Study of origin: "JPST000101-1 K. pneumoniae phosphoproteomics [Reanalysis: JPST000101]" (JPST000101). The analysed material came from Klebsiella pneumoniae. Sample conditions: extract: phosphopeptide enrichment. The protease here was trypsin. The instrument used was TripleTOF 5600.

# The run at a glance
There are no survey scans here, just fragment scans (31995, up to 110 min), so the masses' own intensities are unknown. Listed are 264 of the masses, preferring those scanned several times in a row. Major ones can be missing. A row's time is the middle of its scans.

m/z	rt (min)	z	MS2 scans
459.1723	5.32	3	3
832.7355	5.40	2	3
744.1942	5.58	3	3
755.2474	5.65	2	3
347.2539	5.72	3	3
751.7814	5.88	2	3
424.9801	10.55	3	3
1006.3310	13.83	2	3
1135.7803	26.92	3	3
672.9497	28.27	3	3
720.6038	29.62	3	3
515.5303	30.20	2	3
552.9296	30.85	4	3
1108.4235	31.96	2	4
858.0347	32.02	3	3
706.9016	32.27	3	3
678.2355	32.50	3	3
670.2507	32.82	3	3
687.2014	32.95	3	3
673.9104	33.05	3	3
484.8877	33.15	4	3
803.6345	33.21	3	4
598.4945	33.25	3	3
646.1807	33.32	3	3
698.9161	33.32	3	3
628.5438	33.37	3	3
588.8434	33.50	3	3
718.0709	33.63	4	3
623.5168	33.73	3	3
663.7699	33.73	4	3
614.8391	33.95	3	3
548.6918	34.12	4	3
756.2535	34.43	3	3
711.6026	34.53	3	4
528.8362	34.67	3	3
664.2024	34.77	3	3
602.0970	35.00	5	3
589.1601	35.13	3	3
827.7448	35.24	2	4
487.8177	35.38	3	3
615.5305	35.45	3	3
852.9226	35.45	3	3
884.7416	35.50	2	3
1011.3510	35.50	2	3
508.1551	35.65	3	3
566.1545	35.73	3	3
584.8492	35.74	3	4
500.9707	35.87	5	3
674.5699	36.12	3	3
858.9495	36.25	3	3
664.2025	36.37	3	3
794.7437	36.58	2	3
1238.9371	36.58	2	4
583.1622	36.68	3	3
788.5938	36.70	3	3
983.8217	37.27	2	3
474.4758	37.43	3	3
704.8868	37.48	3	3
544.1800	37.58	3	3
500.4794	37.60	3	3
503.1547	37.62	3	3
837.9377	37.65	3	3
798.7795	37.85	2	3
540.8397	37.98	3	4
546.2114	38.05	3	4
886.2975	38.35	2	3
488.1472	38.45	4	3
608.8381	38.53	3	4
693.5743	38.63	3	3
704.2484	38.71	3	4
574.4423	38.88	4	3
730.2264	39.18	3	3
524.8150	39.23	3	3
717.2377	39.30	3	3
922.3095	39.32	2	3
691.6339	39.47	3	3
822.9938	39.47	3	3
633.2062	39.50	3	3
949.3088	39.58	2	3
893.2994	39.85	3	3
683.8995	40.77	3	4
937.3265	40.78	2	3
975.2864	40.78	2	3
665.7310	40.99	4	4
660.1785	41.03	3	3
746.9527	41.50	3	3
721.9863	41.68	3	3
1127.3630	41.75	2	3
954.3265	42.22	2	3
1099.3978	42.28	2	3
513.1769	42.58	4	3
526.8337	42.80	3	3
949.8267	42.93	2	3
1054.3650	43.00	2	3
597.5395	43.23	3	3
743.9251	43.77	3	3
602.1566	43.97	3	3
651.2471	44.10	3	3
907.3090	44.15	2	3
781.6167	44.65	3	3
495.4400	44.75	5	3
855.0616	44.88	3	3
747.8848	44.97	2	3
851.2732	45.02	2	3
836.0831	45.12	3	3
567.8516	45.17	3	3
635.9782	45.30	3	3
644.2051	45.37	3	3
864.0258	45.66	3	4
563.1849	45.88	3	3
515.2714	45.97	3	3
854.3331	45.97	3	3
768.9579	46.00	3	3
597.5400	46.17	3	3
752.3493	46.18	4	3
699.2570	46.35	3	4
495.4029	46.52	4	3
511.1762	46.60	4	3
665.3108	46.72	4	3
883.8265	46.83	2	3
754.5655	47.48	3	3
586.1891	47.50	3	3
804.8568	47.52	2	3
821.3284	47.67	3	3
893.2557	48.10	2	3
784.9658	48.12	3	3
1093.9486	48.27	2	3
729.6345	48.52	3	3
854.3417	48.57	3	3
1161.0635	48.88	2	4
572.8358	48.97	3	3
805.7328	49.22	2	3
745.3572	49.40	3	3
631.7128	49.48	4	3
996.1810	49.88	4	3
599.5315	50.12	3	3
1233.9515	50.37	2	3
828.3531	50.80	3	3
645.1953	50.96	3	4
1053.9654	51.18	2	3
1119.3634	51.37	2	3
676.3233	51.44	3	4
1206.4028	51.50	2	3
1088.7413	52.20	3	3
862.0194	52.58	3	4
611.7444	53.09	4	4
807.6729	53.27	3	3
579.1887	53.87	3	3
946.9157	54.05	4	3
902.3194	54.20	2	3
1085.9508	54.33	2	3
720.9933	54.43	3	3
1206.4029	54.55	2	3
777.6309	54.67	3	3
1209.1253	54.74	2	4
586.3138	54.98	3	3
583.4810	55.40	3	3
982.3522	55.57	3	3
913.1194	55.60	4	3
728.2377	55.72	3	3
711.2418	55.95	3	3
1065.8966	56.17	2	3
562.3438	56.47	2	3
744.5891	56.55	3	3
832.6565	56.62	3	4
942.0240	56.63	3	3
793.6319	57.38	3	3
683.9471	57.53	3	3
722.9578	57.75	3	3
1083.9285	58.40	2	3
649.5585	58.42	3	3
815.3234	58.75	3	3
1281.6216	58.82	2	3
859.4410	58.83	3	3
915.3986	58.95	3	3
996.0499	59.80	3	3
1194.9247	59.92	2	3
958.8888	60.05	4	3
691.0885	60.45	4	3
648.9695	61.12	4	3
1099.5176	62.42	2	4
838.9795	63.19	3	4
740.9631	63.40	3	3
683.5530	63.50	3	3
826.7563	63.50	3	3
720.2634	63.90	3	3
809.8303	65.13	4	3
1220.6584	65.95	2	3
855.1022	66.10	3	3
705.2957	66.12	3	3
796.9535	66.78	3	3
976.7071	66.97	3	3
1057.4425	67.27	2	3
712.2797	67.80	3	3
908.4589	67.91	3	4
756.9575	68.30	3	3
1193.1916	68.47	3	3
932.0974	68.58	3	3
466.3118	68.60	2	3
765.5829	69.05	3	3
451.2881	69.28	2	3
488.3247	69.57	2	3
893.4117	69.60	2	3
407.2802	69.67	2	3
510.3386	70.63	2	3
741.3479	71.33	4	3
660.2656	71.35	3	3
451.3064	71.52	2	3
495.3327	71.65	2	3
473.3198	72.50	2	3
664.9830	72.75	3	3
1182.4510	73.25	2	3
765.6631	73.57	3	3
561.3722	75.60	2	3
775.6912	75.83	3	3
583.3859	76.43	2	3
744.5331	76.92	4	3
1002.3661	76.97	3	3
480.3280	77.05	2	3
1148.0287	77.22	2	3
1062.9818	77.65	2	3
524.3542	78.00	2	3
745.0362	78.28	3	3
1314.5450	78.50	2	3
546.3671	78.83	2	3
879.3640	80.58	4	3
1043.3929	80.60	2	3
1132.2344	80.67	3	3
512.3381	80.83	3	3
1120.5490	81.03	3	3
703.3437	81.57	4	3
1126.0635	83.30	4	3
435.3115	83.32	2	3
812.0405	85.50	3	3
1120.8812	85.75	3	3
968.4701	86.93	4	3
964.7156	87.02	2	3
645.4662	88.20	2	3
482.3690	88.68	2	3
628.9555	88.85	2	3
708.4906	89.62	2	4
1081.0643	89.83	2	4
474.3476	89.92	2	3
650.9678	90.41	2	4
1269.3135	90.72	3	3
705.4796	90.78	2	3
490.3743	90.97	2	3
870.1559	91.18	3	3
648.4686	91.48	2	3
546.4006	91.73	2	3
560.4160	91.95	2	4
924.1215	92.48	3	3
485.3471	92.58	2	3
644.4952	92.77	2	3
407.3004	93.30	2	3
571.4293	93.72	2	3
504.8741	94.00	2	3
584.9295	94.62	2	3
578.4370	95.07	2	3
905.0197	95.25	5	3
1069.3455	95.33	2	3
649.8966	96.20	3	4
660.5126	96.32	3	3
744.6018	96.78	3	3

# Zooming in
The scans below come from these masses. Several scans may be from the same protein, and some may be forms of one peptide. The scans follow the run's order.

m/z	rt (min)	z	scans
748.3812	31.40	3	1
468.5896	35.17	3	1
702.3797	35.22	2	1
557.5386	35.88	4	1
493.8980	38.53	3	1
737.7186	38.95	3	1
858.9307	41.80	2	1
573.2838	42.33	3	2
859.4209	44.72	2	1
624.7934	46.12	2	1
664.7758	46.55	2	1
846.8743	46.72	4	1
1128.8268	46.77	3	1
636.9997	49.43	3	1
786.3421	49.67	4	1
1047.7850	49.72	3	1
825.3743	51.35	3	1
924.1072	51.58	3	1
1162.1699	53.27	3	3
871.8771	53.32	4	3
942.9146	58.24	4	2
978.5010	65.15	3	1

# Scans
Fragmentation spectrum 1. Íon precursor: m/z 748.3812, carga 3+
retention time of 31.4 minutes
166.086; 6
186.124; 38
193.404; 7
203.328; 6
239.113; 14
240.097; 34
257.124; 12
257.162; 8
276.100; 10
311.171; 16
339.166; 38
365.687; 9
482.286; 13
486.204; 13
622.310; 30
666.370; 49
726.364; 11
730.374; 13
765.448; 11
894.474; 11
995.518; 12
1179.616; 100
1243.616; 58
Shortlist:
1. QQVM[+15.9949]QIAGKPSTEVTM[+15.9949]VHAR (60%)
Ions assigned: {"GK internal": 186.12, "b2-H2O": 239.11, "b2-NH3": 240.10, "b2": 257.12, "AGK internal": 257.16, "M[+15.9949]Q internal": 276.10, "b3-NH3": 339.17, "y6++": 365.69, "y4": 482.29, "b4-NH3": 486.20, "y11++": 622.31, "y6-CH4SO": 666.37, "b6-H2O": 726.36, "y6": 730.37, "y11-CH4SO": 1179.62, "y11": 1243.62}

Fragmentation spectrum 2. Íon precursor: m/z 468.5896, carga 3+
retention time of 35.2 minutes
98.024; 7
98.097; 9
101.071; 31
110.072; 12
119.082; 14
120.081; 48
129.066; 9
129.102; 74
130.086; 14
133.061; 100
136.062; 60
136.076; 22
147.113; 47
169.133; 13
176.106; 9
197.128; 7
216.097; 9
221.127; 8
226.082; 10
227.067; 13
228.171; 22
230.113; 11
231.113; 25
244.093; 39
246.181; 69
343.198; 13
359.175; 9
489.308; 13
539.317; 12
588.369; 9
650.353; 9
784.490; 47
Shortlist:
1. DQFTQPVVKDVK (99%)
Ions assigned: {"Q immonium": 101.07, "F immonium": 120.08, "y1-H2O": 129.10, "y1-NH3": 130.09, "y1": 147.11, "PV-CO internal": 169.13, "PV internal": 197.13, "a2": 216.10, "b2-H2O": 226.08, "b2-NH3": 227.07, "y2-H2O": 228.17, "TQ internal": 230.11, "b2": 244.09, "y2": 246.18, "y3-H2O": 343.20, "y4": 489.31, "PVVKD internal": 539.32, "y5": 588.37, "y7": 784.49}

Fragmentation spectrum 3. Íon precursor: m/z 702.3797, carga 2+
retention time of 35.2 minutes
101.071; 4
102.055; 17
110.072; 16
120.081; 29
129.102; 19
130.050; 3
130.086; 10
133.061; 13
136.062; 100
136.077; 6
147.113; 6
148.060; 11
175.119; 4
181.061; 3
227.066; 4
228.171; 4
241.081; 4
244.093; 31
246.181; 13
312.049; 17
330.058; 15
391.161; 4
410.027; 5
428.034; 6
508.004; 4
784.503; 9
Same neutral mass as scan 2, in a different charge state and at about the same time. The peaks in common include that scan's b2, y1 and y2.
Shortlist:
1. DQFTQPVVKDVK (90%)
Ions assigned: {"Q immonium": 101.07, "F immonium": 120.08, "y1-H2O": 129.10, "y1-NH3": 130.09, "y1": 147.11, "b2-NH3": 227.07, "y2-H2O": 228.17, "b2": 244.09, "y2": 246.18, "b3": 391.16}

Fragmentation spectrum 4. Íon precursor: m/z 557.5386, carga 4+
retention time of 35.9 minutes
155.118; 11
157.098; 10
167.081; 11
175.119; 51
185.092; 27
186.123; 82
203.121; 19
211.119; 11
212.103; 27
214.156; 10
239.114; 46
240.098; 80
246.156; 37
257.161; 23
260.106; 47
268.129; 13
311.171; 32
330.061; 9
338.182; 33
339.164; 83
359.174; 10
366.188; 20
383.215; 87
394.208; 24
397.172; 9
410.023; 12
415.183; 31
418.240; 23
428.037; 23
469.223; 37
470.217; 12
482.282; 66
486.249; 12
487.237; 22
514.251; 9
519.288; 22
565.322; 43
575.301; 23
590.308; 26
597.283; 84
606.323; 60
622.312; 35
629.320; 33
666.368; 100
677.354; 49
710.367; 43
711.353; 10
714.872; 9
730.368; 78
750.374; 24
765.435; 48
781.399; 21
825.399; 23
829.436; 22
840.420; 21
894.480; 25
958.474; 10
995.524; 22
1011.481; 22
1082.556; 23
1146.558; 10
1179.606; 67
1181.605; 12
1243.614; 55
Shortlist:
1. QQVMQIAGKPSTEVTM[+15.9949]VHAR (99%)
Ions assigned: {"PS-CO internal": 157.10, "PS-H2O internal": 167.08, "y1": 175.12, "PS internal": 185.09, "GK internal": 186.12, "b2-H2O": 239.11, "b2-NH3": 240.10, "y2": 246.16, "AGK internal": 257.16, "MQ internal": 260.11, "b3-H2O": 338.18, "b3-NH3": 339.16, "QVM internal": 359.17, "y3-NH3": 366.19, "y3": 383.22, "PSTE internal": 415.18, "b4-H2O": 469.22, "y4": 482.28, "b4": 487.24, "PSTEV internal": 514.25, "y5-CH4SO": 565.32, "y11-CH4SO++": 590.31, "b5-H2O": 597.28, "y11++": 622.31, "y5": 629.32, "y6-CH4SO": 666.37, "y12-H2O++": 677.35, "b6-H2O": 710.37, "b6-NH3": 711.35, "y13++": 714.87, "y6": 730.37, "y14++": 750.37, "y7-CH4SO": 765.44, "b7-H2O": 781.40, "y7": 829.44, "y8-CH4SO": 894.48, "y8": 958.47, "y9-CH4SO": 995.52, "y10-CH4SO": 1082.56, "y10": 1146.56, "y11-CH4SO": 1179.61, "y11": 1243.61}

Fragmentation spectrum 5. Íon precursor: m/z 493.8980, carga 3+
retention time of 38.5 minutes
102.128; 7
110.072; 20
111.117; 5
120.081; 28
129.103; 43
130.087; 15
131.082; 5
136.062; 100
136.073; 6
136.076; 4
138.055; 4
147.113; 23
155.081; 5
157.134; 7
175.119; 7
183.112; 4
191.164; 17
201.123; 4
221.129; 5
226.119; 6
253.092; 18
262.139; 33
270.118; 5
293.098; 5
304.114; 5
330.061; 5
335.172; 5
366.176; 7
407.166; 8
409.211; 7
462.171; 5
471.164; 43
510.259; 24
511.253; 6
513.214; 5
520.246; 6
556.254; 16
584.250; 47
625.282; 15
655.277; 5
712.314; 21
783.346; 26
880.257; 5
Shortlist:
1. AM[+15.9949]HDLIASDTFDK (99%)
Ions assigned: {"H immonium": 110.07, "F immonium": 120.08, "y1-H2O": 129.10, "y1-NH3": 130.09, "y1": 147.11, "b2-CH4SO": 155.08, "HD internal": 253.09, "y2": 262.14, "SDT internal": 304.11, "HDL internal": 366.18, "b4-CH4SO": 407.17, "y3": 409.21, "b4": 471.16, "y4": 510.26, "M[+15.9949]HDL internal": 513.21, "a5": 556.25, "b5": 584.25, "y5": 625.28, "y6": 712.31, "y7": 783.35}

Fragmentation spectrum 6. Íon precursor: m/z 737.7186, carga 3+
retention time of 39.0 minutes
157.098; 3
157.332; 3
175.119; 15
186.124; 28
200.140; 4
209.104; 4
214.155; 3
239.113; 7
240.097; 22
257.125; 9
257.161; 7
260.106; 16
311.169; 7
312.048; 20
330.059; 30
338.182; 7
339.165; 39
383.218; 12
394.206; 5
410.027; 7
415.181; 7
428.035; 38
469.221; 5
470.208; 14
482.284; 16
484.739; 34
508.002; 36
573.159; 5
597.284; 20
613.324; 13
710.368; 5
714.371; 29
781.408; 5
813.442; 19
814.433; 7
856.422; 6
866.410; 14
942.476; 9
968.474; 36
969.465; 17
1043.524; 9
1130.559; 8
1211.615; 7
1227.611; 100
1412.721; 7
Relative to scan 4, the neutral mass is about 15.99 Da lighter. The peaks in common include scan 4's y1, y3 and y4. Shifted by that mass: that scan's y5 to 613.32, y6 to 714.37, y7 to 813.44, y8 to 942.48, y10 to 1130.56.
Shortlist:
1. QQVMQIAGKPSTEVTMVHAR (99%)
Ions assigned: {"y1": 175.12, "GK internal": 186.12, "HA internal": 209.10, "b2-H2O": 239.11, "b2-NH3": 240.10, "b2": 257.13, "AGK internal": 257.16, "MQ internal": 260.11, "b3-H2O": 338.18, "b3-NH3": 339.17, "y3": 383.22, "PSTE internal": 415.18, "b4-H2O": 469.22, "b4-NH3": 470.21, "y4": 482.28, "b5-H2O": 597.28, "y5": 613.32, "b6-H2O": 710.37, "y6": 714.37, "b7-H2O": 781.41, "y7": 813.44, "b8": 856.42, "y8": 942.48, "y9": 1043.52, "y10": 1130.56, "y11": 1227.61, "y13": 1412.72}

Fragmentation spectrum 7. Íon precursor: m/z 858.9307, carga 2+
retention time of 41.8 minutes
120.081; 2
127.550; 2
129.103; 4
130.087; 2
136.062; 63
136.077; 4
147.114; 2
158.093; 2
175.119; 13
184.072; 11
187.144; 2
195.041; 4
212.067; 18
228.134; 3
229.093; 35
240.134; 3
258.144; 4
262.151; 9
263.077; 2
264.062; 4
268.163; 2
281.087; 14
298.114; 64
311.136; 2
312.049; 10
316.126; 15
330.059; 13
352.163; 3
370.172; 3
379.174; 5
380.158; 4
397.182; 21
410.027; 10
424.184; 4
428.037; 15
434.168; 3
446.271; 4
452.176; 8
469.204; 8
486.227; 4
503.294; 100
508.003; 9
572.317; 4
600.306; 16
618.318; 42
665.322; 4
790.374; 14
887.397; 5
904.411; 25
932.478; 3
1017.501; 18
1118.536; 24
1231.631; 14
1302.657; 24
Shortlist:
1. DNSVALTINGDNGAISR (60%)
2. REKPSQNMEARDVR isolated at M+1 (5%)
Another sequence also explains some of the peaks.
Ions assigned for the first candidate: {"y1-NH3": 158.09, "y1": 175.12, "b2-H2O": 212.07, "SVA-H2O internal": 240.13, "SVA internal": 258.14, "y2": 262.15, "y4": 446.27, "b5-H2O": 469.20, "y5": 503.29}

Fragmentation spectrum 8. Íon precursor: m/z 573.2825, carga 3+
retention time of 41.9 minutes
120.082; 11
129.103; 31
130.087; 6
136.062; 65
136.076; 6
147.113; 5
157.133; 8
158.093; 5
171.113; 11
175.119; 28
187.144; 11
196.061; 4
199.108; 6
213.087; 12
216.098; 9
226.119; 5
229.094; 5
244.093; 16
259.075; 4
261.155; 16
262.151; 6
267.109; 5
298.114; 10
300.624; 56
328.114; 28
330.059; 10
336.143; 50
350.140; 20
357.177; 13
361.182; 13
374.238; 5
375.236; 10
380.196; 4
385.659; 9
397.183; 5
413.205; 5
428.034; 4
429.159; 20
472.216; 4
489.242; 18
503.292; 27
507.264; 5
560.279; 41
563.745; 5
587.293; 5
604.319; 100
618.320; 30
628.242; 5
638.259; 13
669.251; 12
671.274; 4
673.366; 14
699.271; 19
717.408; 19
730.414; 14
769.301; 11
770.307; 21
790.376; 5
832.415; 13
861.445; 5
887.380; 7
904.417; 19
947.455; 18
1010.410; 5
Shortlist:
1. DNSVALTINGDN[+0.9840]GAISR (90%)
Ions assigned: {"y1-NH3": 158.09, "y1": 175.12, "y2": 262.15, "y3": 375.24, "y5": 503.29, "y6": 618.32, "y8": 790.38, "y9-NH3": 887.38, "y9": 904.42}

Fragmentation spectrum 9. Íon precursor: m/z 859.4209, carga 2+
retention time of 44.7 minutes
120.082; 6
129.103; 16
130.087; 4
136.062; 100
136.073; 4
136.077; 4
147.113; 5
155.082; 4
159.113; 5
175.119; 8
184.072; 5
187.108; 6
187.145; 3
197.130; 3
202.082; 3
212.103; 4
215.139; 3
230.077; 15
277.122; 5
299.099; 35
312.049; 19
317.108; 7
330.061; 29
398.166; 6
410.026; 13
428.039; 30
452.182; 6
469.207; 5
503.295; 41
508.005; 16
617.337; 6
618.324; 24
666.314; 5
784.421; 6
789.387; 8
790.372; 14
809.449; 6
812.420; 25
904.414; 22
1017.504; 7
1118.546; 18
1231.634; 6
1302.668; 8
Same neutral mass as scan 8, in a different charge state, but 3 min later. Shared peaks include that scan's y1, y5, y6, y8 and y9.
Shortlist:
1. DNSVALTINGDN[+0.9840]GAISR (90%)
2. DNSVALTIN[+0.9840]GDNGAISR (5%)
Same sequence; the site is what is uncertain.
Ions assigned for the first candidate: {"y1": 175.12, "a2": 202.08, "b2": 230.08, "b3-H2O": 299.10, "b3": 317.11, "b4-H2O": 398.17, "b5-H2O": 469.21, "y5": 503.30, "y6": 618.32, "y8": 790.37, "y9": 904.41, "y10": 1017.50, "y11": 1118.55, "y12": 1231.63, "y13": 1302.67}

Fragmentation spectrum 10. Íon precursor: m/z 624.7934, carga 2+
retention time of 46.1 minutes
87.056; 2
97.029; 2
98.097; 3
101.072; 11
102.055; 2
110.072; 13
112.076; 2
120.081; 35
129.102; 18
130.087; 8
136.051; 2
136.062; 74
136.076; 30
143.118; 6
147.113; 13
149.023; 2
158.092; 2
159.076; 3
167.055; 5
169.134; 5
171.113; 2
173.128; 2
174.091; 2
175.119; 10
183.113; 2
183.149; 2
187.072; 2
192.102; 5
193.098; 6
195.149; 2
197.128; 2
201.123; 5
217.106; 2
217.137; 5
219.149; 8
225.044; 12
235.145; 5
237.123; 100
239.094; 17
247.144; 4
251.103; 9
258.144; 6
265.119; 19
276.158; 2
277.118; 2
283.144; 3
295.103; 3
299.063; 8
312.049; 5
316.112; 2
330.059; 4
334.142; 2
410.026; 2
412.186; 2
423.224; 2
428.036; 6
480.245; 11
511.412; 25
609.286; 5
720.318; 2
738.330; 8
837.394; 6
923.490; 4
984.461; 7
Shortlist:
1. TYFVEEGFEK (99%)
Ions assigned: {"E immonium": 102.06, "F immonium": 120.08, "y1-H2O": 129.10, "y1-NH3": 130.09, "Y immonium": 136.08, "y1": 147.11, "EG-CO internal": 159.08, "EG internal": 187.07, "FV-CO internal": 219.15, "a2": 237.12, "FV internal": 247.14, "y2-H2O": 258.14, "b2": 265.12, "y2": 276.16, "FE internal": 277.12, "EEG internal": 316.11, "EGF internal": 334.14, "b3": 412.19, "y3": 423.22, "y4": 480.25, "y5": 609.29, "y6-H2O": 720.32, "y6": 738.33, "y7": 837.39, "y8": 984.46}

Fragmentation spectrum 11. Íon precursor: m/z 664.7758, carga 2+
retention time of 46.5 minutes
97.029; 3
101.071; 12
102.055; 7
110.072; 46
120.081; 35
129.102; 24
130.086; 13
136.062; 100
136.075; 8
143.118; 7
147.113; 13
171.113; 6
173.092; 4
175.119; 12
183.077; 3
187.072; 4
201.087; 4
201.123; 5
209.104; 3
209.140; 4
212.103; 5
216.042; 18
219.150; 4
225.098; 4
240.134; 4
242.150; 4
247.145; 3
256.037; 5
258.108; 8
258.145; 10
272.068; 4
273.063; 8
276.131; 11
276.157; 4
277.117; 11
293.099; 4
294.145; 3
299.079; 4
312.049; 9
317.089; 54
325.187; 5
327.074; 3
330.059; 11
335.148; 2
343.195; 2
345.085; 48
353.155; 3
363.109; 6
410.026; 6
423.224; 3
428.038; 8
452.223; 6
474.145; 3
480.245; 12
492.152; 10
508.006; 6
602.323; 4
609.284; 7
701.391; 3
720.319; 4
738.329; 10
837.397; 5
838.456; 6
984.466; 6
Relative to scan 10, the neutral mass is about 79.96 Da heavier. Shared peaks include scan 10's y1, y2, y3, y4, y5, y6, y7 and y8. Moved by the same mass: scan 10's b2 to 345.09, b3 to 492.15.
Shortlist:
1. TY[+79.9663]FVEEGFEK (99%)
Ions assigned: {"E immonium": 102.06, "F immonium": 120.08, "y1-H2O": 129.10, "y1-NH3": 130.09, "Y immonium": 136.08, "y1": 147.11, "Y(ph) immonium": 216.04, "y2-H2O": 258.15, "y2": 276.16, "a2": 317.09, "b2-H2O": 327.07, "b2": 345.09, "y3": 423.22, "b3-H2O": 474.15, "y4": 480.25, "b3": 492.15, "y5": 609.28, "y6-H2O": 720.32, "y6": 738.33, "y7": 837.40, "y8": 984.47}

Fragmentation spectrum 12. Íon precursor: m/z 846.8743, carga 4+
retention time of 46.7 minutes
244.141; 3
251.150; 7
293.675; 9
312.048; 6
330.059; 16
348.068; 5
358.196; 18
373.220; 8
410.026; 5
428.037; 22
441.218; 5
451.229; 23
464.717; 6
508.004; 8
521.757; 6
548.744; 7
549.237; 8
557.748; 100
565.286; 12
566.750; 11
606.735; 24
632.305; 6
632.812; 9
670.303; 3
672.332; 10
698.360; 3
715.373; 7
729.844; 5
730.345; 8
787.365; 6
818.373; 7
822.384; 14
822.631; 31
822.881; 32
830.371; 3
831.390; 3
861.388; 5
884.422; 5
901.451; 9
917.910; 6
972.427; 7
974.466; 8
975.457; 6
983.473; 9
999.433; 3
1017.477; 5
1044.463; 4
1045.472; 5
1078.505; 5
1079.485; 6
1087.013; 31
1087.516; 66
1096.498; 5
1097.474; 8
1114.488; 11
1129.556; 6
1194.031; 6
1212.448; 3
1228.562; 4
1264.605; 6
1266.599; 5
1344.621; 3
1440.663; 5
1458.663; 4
Shortlist:
1. SRQS[+79.9663]SERDADPQINFDDVDLDADEGRPTR (55%)
2. SRQSS[+79.9663]ERDADPQINFDDVDLDADEGRPTR (30%)
3. S[+79.9663]RQSSERDADPQINFDDVDLDADEGRPTR (10%)
Same sequence; the site is what is uncertain.
Ions assigned for the first candidate: {"b2": 244.14, "y5++": 293.68, "y6++": 358.20, "y3": 373.22, "b4-H3PO4": 441.22, "y8++": 451.23, "b8-H3PO4++": 464.72, "b10-H3PO4++": 557.75, "y10++": 565.29, "b10++": 606.74, "b12-H3PO4++": 670.30, "y12++": 672.33, "y6-NH3": 698.36, "y13++": 729.84, "y13++ M+1": 730.35, "y14++": 787.37, "prec-H3PO4++++": 822.38, "prec-H3PO4++++ M+1": 822.63, "prec-H3PO4++++ M+2": 822.88, "y8-NH3": 884.42, "y8": 901.45, "y16++": 917.91, "b17-H3PO4++": 972.43, "y17++": 974.47, "y19-NH3++": 1078.51, "b19-H3PO4++": 1079.49, "y19++": 1087.01, "y19++ M+1": 1087.52, "b10-H3PO4": 1114.49, "y10": 1129.56, "y22-H2O++": 1228.56, "y13-H2O": 1440.66}

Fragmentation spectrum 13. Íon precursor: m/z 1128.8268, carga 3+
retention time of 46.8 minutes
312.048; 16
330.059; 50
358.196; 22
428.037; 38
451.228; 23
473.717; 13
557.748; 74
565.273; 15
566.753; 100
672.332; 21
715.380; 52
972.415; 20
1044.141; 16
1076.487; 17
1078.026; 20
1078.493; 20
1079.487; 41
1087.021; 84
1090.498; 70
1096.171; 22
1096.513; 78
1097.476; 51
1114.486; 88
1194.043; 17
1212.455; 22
Shortlist:
1. S[+79.9663]RQSSERDADPQINFDDVDLDADEGRPTR (25%)
2. SRQSS[+79.9663]ERDADPQINFDDVDLDADEGRPTR (15%)
3. SRQS[+79.9663]SERDADPQINFDDVDLDADEGRPTR (15%)
Same sequence; the site is what is uncertain.
Ions assigned for the first candidate: {"y6++": 358.20, "y8++": 451.23, "b10-H3PO4++": 557.75, "y10++": 565.27, "y12++": 672.33, "y6": 715.38, "b17-H3PO4++": 972.42, "y19-H2O++": 1078.03, "y19-NH3++": 1078.49, "b19-H3PO4++": 1079.49, "y19++": 1087.02, "prec-H3PO4+++": 1096.17, "prec-H3PO4+++ M+1": 1096.51, "b10-H3PO4": 1114.49, "b10": 1212.46}

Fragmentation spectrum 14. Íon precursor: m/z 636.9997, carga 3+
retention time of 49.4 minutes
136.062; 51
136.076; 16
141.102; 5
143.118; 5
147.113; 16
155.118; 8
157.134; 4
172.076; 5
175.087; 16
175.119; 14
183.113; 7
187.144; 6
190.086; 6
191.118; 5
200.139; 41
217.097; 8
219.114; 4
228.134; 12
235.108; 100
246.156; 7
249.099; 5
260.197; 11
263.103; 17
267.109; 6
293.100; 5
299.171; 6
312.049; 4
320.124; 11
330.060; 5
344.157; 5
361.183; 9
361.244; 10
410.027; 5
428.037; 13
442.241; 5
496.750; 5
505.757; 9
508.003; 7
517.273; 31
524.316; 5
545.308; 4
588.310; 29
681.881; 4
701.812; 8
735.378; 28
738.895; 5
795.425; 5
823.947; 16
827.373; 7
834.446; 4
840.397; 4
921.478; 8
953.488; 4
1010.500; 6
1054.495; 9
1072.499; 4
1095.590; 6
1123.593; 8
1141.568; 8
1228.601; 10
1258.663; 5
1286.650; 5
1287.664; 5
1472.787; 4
Shortlist:
1. DFGIDRPQQNTLYTLK (90%)
Ions assigned: {"Y immonium": 136.08, "y1": 147.11, "a2": 235.11, "y2": 260.20, "b2": 263.10, "b3": 320.12, "b6-NH3++": 344.16, "y3": 361.24, "GIDR internal": 442.24, "y12++": 738.90, "y14++": 823.95}

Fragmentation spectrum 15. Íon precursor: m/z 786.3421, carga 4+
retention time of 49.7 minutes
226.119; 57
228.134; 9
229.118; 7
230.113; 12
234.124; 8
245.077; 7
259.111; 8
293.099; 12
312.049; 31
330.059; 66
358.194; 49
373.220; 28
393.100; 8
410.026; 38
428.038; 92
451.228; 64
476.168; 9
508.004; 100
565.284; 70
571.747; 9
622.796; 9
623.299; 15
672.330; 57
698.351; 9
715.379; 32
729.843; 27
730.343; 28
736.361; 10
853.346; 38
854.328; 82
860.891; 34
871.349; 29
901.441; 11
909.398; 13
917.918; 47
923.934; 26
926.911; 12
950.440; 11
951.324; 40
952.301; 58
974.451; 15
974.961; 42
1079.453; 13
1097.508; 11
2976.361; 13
Shortlist:
1. QS[+79.9663]SERDADPQINFDDVDLDADEGRPTR isolated at M+1 (45%)
2. QSS[+79.9663]ERDADPQINFDDVDLDADEGRPTR isolated at M+1 (45%)
Same sequence; the site is what is uncertain.
Ions assigned for the first candidate: {"PQ internal": 226.12, "IN internal": 228.13, "DL internal": 229.12, "DE internal": 245.08, "y6++": 358.19, "y3": 373.22, "y8++": 451.23, "b8-H2O++": 476.17, "y10++": 565.28, "y11++": 622.80, "y11++ M+1": 623.30, "y12++": 672.33, "y6-NH3": 698.35, "y6": 715.38, "y13++": 729.84, "y13++ M+1": 730.34, "y15++": 860.89, "b8-H3PO4": 871.35, "y8": 901.44, "y16-NH3++": 909.40, "y16++": 917.92, "b8-H2O": 951.32, "b8-NH3": 952.30, "y17++": 974.45, "y17++ M+1": 974.96}

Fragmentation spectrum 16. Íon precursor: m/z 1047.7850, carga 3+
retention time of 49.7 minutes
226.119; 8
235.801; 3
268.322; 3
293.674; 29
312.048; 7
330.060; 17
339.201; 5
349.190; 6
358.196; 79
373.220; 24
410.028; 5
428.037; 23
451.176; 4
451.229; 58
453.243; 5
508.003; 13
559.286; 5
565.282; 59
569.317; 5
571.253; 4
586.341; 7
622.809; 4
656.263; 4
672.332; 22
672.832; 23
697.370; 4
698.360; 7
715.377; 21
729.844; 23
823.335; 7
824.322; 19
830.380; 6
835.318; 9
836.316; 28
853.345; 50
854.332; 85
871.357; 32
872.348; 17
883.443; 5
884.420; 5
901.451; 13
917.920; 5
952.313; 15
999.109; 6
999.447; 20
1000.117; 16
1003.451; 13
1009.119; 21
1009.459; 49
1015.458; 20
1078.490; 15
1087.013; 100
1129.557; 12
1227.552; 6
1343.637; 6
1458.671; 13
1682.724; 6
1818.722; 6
Shortlist:
1. QS[+79.9663]SERDADPQINFDDVDLDADEGRPTR (45%)
2. QSS[+79.9663]ERDADPQINFDDVDLDADEGRPTR (45%)
Same sequence; the site is what is uncertain.
Ions assigned for the first candidate: {"PQ internal": 226.12, "y5++": 293.67, "PQI internal": 339.20, "y6-H2O++": 349.19, "y6++": 358.20, "y3": 373.22, "y8++": 451.23, "PQIN internal": 453.24, "y10++": 565.28, "y5-NH3": 569.32, "y5": 586.34, "y12++": 672.33, "y12++ M+1": 672.83, "y6-H2O": 697.37, "y6-NH3": 698.36, "y6": 715.38, "y13++": 729.84, "b8-H3PO4": 871.36, "y8-H2O": 883.44, "y8-NH3": 884.42, "y8": 901.45, "y16++": 917.92, "b8-NH3": 952.31, "y9-NH3": 999.45, "y19-NH3++": 1078.49, "y19++": 1087.01, "y10": 1129.56, "y11-NH3": 1227.55, "y12": 1343.64, "y13": 1458.67}

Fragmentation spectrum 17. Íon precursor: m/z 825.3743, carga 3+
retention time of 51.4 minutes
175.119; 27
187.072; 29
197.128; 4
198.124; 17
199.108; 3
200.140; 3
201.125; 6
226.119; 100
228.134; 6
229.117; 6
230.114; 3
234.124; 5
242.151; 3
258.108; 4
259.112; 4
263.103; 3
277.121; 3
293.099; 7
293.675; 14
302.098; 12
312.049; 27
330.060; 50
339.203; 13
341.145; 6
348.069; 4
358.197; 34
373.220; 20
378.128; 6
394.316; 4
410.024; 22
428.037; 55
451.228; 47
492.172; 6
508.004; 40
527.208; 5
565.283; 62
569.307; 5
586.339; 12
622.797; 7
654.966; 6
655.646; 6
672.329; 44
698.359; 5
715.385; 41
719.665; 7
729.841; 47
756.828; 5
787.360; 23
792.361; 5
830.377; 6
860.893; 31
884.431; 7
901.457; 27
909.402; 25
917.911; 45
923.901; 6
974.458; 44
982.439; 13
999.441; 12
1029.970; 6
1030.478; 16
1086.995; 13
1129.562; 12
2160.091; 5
Shortlist:
1. DADPQINFDDVDLDADEGRPTR (99%)
Ions assigned: {"y1": 175.12, "b2": 187.07, "PQ-CO internal": 198.12, "PT internal": 199.11, "IN-CO internal": 200.14, "DL-CO internal": 201.13, "PQ internal": 226.12, "IN internal": 228.13, "DL internal": 229.12, "QI internal": 242.15, "FD internal": 263.10, "y5++": 293.68, "b3": 302.10, "PQI internal": 339.20, "DPQ internal": 341.15, "y6++": 358.20, "y3": 373.22, "FDD internal": 378.13, "y8++": 451.23, "NFDD internal": 492.17, "b5": 527.21, "y10++": 565.28, "y5": 586.34, "y11++": 622.80, "y12++": 672.33, "y6-NH3": 698.36, "y6": 715.39, "y13++": 729.84, "y14++": 787.36, "y15++": 860.89, "y8-NH3": 884.43, "y8": 901.46, "y16-NH3++": 909.40, "y16++": 917.91, "y17++": 974.46, "y9-NH3": 999.44, "y18-NH3++": 1029.97, "y10": 1129.56}

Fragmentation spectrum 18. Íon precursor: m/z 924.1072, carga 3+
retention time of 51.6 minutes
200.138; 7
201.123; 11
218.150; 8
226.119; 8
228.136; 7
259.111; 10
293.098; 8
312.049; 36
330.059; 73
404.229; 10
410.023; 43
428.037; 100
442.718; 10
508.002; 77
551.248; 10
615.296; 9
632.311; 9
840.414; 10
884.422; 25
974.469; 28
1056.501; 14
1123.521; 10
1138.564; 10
Shortlist:
1. TAPSGHYTLQLSSSSNYDNLNNWAK isolated at M+2 (90%)
Ions assigned: {"y2-H2O": 200.14, "y2-NH3": 201.12, "y2": 218.15, "y3": 404.23, "b6": 551.25, "y5-NH3": 615.30, "y5": 632.31, "y8": 974.47, "b10": 1056.50}

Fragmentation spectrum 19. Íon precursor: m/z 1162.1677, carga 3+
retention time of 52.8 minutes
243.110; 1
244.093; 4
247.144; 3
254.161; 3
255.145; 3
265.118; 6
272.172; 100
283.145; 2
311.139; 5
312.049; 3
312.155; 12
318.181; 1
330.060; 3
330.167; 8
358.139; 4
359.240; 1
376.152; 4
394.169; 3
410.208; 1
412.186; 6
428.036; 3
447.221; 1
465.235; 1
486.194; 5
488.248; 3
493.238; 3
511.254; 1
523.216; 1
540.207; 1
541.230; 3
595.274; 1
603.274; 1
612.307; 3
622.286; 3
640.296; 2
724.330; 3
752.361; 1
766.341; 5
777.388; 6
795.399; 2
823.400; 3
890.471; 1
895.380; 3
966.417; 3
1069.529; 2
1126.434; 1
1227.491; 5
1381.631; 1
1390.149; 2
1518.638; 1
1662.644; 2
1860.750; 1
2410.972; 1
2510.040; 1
Shortlist:
1. VETYFVALDETGHVM[+15.9949]NSGYQTC[+57.0215]AEYDTDPR (90%)
Ions assigned: {"FV internal": 247.14, "y2-H2O": 254.16, "y2-NH3": 255.15, "TY internal": 265.12, "y2": 272.17, "YF-CO internal": 283.15, "YF internal": 311.14, "b3-H2O": 312.16, "FVA internal": 318.18, "b3": 330.17, "YFV internal": 410.21, "TYF internal": 412.19, "a4": 465.24, "y4": 488.25, "b4": 493.24, "TYFV internal": 511.25, "ETYF internal": 541.23, "y5": 603.27, "a5": 612.31, "b5-H2O": 622.29, "b5": 640.30, "y6": 766.34, "y7": 895.38, "y8": 966.42, "y9": 1126.43, "y10": 1227.49, "y12": 1518.64, "y14": 1662.64}

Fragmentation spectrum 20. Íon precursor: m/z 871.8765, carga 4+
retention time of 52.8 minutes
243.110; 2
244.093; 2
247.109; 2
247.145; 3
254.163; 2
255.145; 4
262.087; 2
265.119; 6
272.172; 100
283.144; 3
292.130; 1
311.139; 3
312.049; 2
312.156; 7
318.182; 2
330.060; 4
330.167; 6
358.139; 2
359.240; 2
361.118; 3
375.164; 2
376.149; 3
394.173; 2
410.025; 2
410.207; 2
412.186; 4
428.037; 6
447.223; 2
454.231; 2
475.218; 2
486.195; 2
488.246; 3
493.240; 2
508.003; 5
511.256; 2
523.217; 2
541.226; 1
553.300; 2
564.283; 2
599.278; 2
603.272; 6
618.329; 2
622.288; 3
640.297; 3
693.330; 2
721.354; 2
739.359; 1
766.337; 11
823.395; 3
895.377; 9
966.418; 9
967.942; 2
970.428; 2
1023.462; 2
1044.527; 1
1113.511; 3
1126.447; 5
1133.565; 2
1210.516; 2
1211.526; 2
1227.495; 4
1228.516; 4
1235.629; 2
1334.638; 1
The same neutral mass as scan 19, in a different charge state and at about the same time. Recurring here: that scan's y2, y4, y5, y6, y7, y8, y9 and y10.
Shortlist:
1. VETYFVALDETGHVM[+15.9949]NSGYQTC[+57.0215]AEYDTDPR (90%)
Ions assigned: {"TY-H2O internal": 247.11, "FV internal": 247.15, "y2-H2O": 254.16, "y2-NH3": 255.15, "M[+15.9949]N internal": 262.09, "TY internal": 265.12, "y2": 272.17, "YF-CO internal": 283.14, "YQ internal": 292.13, "YF internal": 311.14, "b3-H2O": 312.16, "FVA internal": 318.18, "b3": 330.17, "C[+57.0215]AE internal": 361.12, "TYF-H2O internal": 394.17, "YFV internal": 410.21, "TYF internal": 412.19, "b4-H2O": 475.22, "y4": 488.25, "TYFV internal": 511.26, "ETYF internal": 541.23, "y5": 603.27, "b5-H2O": 622.29, "b5": 640.30, "b6-H2O": 721.35, "b6": 739.36, "y6": 766.34, "y7": 895.38, "y8": 966.42, "y9": 1126.45, "y10": 1227.50}

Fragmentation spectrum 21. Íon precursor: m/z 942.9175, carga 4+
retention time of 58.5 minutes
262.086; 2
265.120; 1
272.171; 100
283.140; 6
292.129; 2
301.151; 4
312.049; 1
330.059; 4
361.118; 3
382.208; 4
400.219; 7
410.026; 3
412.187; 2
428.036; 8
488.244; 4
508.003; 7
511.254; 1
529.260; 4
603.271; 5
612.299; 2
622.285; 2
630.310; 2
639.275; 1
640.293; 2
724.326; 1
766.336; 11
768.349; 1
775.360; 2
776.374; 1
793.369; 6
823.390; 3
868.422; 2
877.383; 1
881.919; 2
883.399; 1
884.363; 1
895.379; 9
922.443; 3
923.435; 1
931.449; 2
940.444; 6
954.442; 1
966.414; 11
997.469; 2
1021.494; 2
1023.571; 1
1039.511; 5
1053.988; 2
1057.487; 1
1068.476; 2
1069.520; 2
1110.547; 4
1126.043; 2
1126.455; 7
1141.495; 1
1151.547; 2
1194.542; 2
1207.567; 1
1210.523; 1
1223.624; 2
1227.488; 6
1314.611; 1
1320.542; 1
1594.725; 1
Against scan 19, this peptide measures about 284.16 Da heavier. Recurring here: that scan's y2, y4, y5, y6, y7, y8, y9 and y10.
Shortlist:
1. DGKVETYFVALDETGHVMNSGYQTC[+57.0215]AEYDTDPR (99%)
Ions assigned: {"TC[+57.0215] internal": 262.09, "TY internal": 265.12, "y2": 272.17, "b3-H2O": 283.14, "YQ internal": 292.13, "b3": 301.15, "C[+57.0215]AE internal": 361.12, "b4-H2O": 382.21, "b4": 400.22, "TYF internal": 412.19, "y4": 488.24, "b5-H2O": 511.25, "b5": 529.26, "y5": 603.27, "b6-H2O": 612.30, "b6": 630.31, "y6": 766.34, "b7-H2O": 775.36, "b14-NH3++": 776.37, "b7": 793.37, "b16++": 881.92, "y7": 895.38, "b8-H2O": 922.44, "b17++": 931.45, "b8": 940.44, "y8": 966.41, "b9-H2O": 1021.49, "b9": 1039.51, "b19++": 1053.99, "b10": 1110.55, "y9": 1126.46, "b22++": 1207.57, "b11": 1223.62, "y10": 1227.49}

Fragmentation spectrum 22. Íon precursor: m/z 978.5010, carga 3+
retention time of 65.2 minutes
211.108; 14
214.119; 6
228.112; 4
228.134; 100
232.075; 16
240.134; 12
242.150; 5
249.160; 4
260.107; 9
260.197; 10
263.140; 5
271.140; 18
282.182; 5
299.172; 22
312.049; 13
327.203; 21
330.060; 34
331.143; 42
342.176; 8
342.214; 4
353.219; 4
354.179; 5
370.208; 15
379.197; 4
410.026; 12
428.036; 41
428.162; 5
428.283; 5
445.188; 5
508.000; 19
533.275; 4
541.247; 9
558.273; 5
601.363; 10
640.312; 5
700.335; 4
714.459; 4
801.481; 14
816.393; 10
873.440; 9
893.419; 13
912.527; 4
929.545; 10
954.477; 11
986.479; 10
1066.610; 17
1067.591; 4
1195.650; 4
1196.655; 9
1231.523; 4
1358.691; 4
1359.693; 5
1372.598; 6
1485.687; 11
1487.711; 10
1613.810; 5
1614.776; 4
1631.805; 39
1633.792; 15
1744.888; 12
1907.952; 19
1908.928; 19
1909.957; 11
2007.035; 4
Shortlist:
1. LNVC[+57.0215]AVAAQVYIGSEYEHQSINNIIK (99%)
Ions assigned: {"b2-NH3": 211.11, "NV internal": 214.12, "b2": 228.13, "C[+57.0215]A internal": 232.08, "AVA internal": 242.15, "VC[+57.0215] internal": 260.11, "y2": 260.20, "VY internal": 263.14, "AAQ internal": 271.14, "AQV internal": 299.17, "b3": 327.20, "VC[+57.0215]A internal": 331.14, "INN internal": 342.18, "VAAQ internal": 370.21, "NVC[+57.0215]A internal": 445.19, "b5-NH3": 541.25, "b5": 558.27, "y5": 601.36, "b6-NH3": 640.31, "y6": 714.46, "y7": 801.48, "y14++": 816.39, "y8-NH3": 912.53, "y8": 929.55, "y16++": 954.48, "y9": 1066.61, "y10": 1195.65, "y11": 1358.69, "b13": 1359.69, "y14-H2O": 1613.81, "y14-NH3": 1614.78, "y14": 1631.81, "y15": 1744.89, "y16": 1907.95, "y17": 2007.04}

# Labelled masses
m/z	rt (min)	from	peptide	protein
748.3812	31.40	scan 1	QQVM[+15.9949]QIAGKPSTEVTM[+15.9949]VHAR (uncertain)	osmE, if the peptide is right
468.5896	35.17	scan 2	DQFTQPVVKDVK	osmE
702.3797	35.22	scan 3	DQFTQPVVKDVK	osmE
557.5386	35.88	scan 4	QQVMQIAGKPSTEVTM[+15.9949]VHAR	osmE
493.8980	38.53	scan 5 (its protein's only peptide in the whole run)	AM[+15.9949]HDLIASDTFDK	ATP-independent periplasmic protein-refolding chaperone (A0A919HYE4) (rests on one peptide)
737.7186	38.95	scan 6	QQVMQIAGKPSTEVTMVHAR	osmE
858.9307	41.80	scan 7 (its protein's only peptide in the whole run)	DNSVALTINGDNGAISR (uncertain)	yfeY, if the peptide is right (rests on one peptide)
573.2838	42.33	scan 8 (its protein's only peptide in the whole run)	DNSVALTINGDN[+0.9840]GAISR	yfeY (rests on one peptide)
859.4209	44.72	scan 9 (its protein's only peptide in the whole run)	DNSVALTINGDN[+0.9840]GAISR (site uncertain)	yfeY (rests on one peptide)
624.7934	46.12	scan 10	TYFVEEGFEK	lsrF
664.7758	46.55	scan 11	TY[+79.9663]FVEEGFEK	lsrF
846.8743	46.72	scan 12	SRQS[+79.9663]SERDADPQINFDDVDLDADEGRPTR (site uncertain)	Sporulation domain-containing protein (A0A377YTH3)
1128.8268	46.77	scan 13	S[+79.9663]RQSSERDADPQINFDDVDLDADEGRPTR (only a guess)	Sporulation domain-containing protein (A0A377YTH3), if the peptide is right
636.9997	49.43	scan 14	DFGIDRPQQNTLYTLK	lsrF
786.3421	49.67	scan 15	QS[+79.9663]SERDADPQINFDDVDLDADEGRPTR isolated at M+1 (site uncertain)	Sporulation domain-containing protein (A0A377YTH3)
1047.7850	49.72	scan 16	QS[+79.9663]SERDADPQINFDDVDLDADEGRPTR (site uncertain)	Sporulation domain-containing protein (A0A377YTH3)
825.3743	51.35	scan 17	DADPQINFDDVDLDADEGRPTR	Sporulation domain-containing protein (A0A377YTH3)
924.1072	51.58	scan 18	TAPSGHYTLQLSSSSNYDNLNNWAK isolated at M+2	Sporulation domain-containing protein (A0A377YTH3)
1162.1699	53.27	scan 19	VETYFVALDETGHVM[+15.9949]NSGYQTC[+57.0215]AEYDTDPR	osmE
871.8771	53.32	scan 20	VETYFVALDETGHVM[+15.9949]NSGYQTC[+57.0215]AEYDTDPR	osmE
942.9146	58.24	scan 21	DGKVETYFVALDETGHVMNSGYQTC[+57.0215]AEYDTDPR	osmE
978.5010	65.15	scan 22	LNVC[+57.0215]AVAAQVYIGSEYEHQSINNIIK	lsrF

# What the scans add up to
- Scans 2, 3, 4, 6, 19, 20 and 21: 4 peptides of Osmotically-inducible lipoprotein OsmE (osmE, A0A939SSG6). These scans cover residues 29-40, 46-65 and 77-109 of its 130 residues. Scan 1 may belong here too.
- Scans 10, 11, 14 and 22: 3 peptides of 3-hydroxy-5-phosphonooxypentane-2,4-dione thiolase (lsrF, A6TEB4). These scans cover residues 12-27, 133-158 and 204-213 of its 295 residues.
- Scans 12, 15, 16, 17 and 18: 4 peptides of Sporulation domain-containing protein (damX_2, A0A377YTH3). These scans cover residues 22-50 and 342-366 of its 380 residues. Scan 13 may belong here too.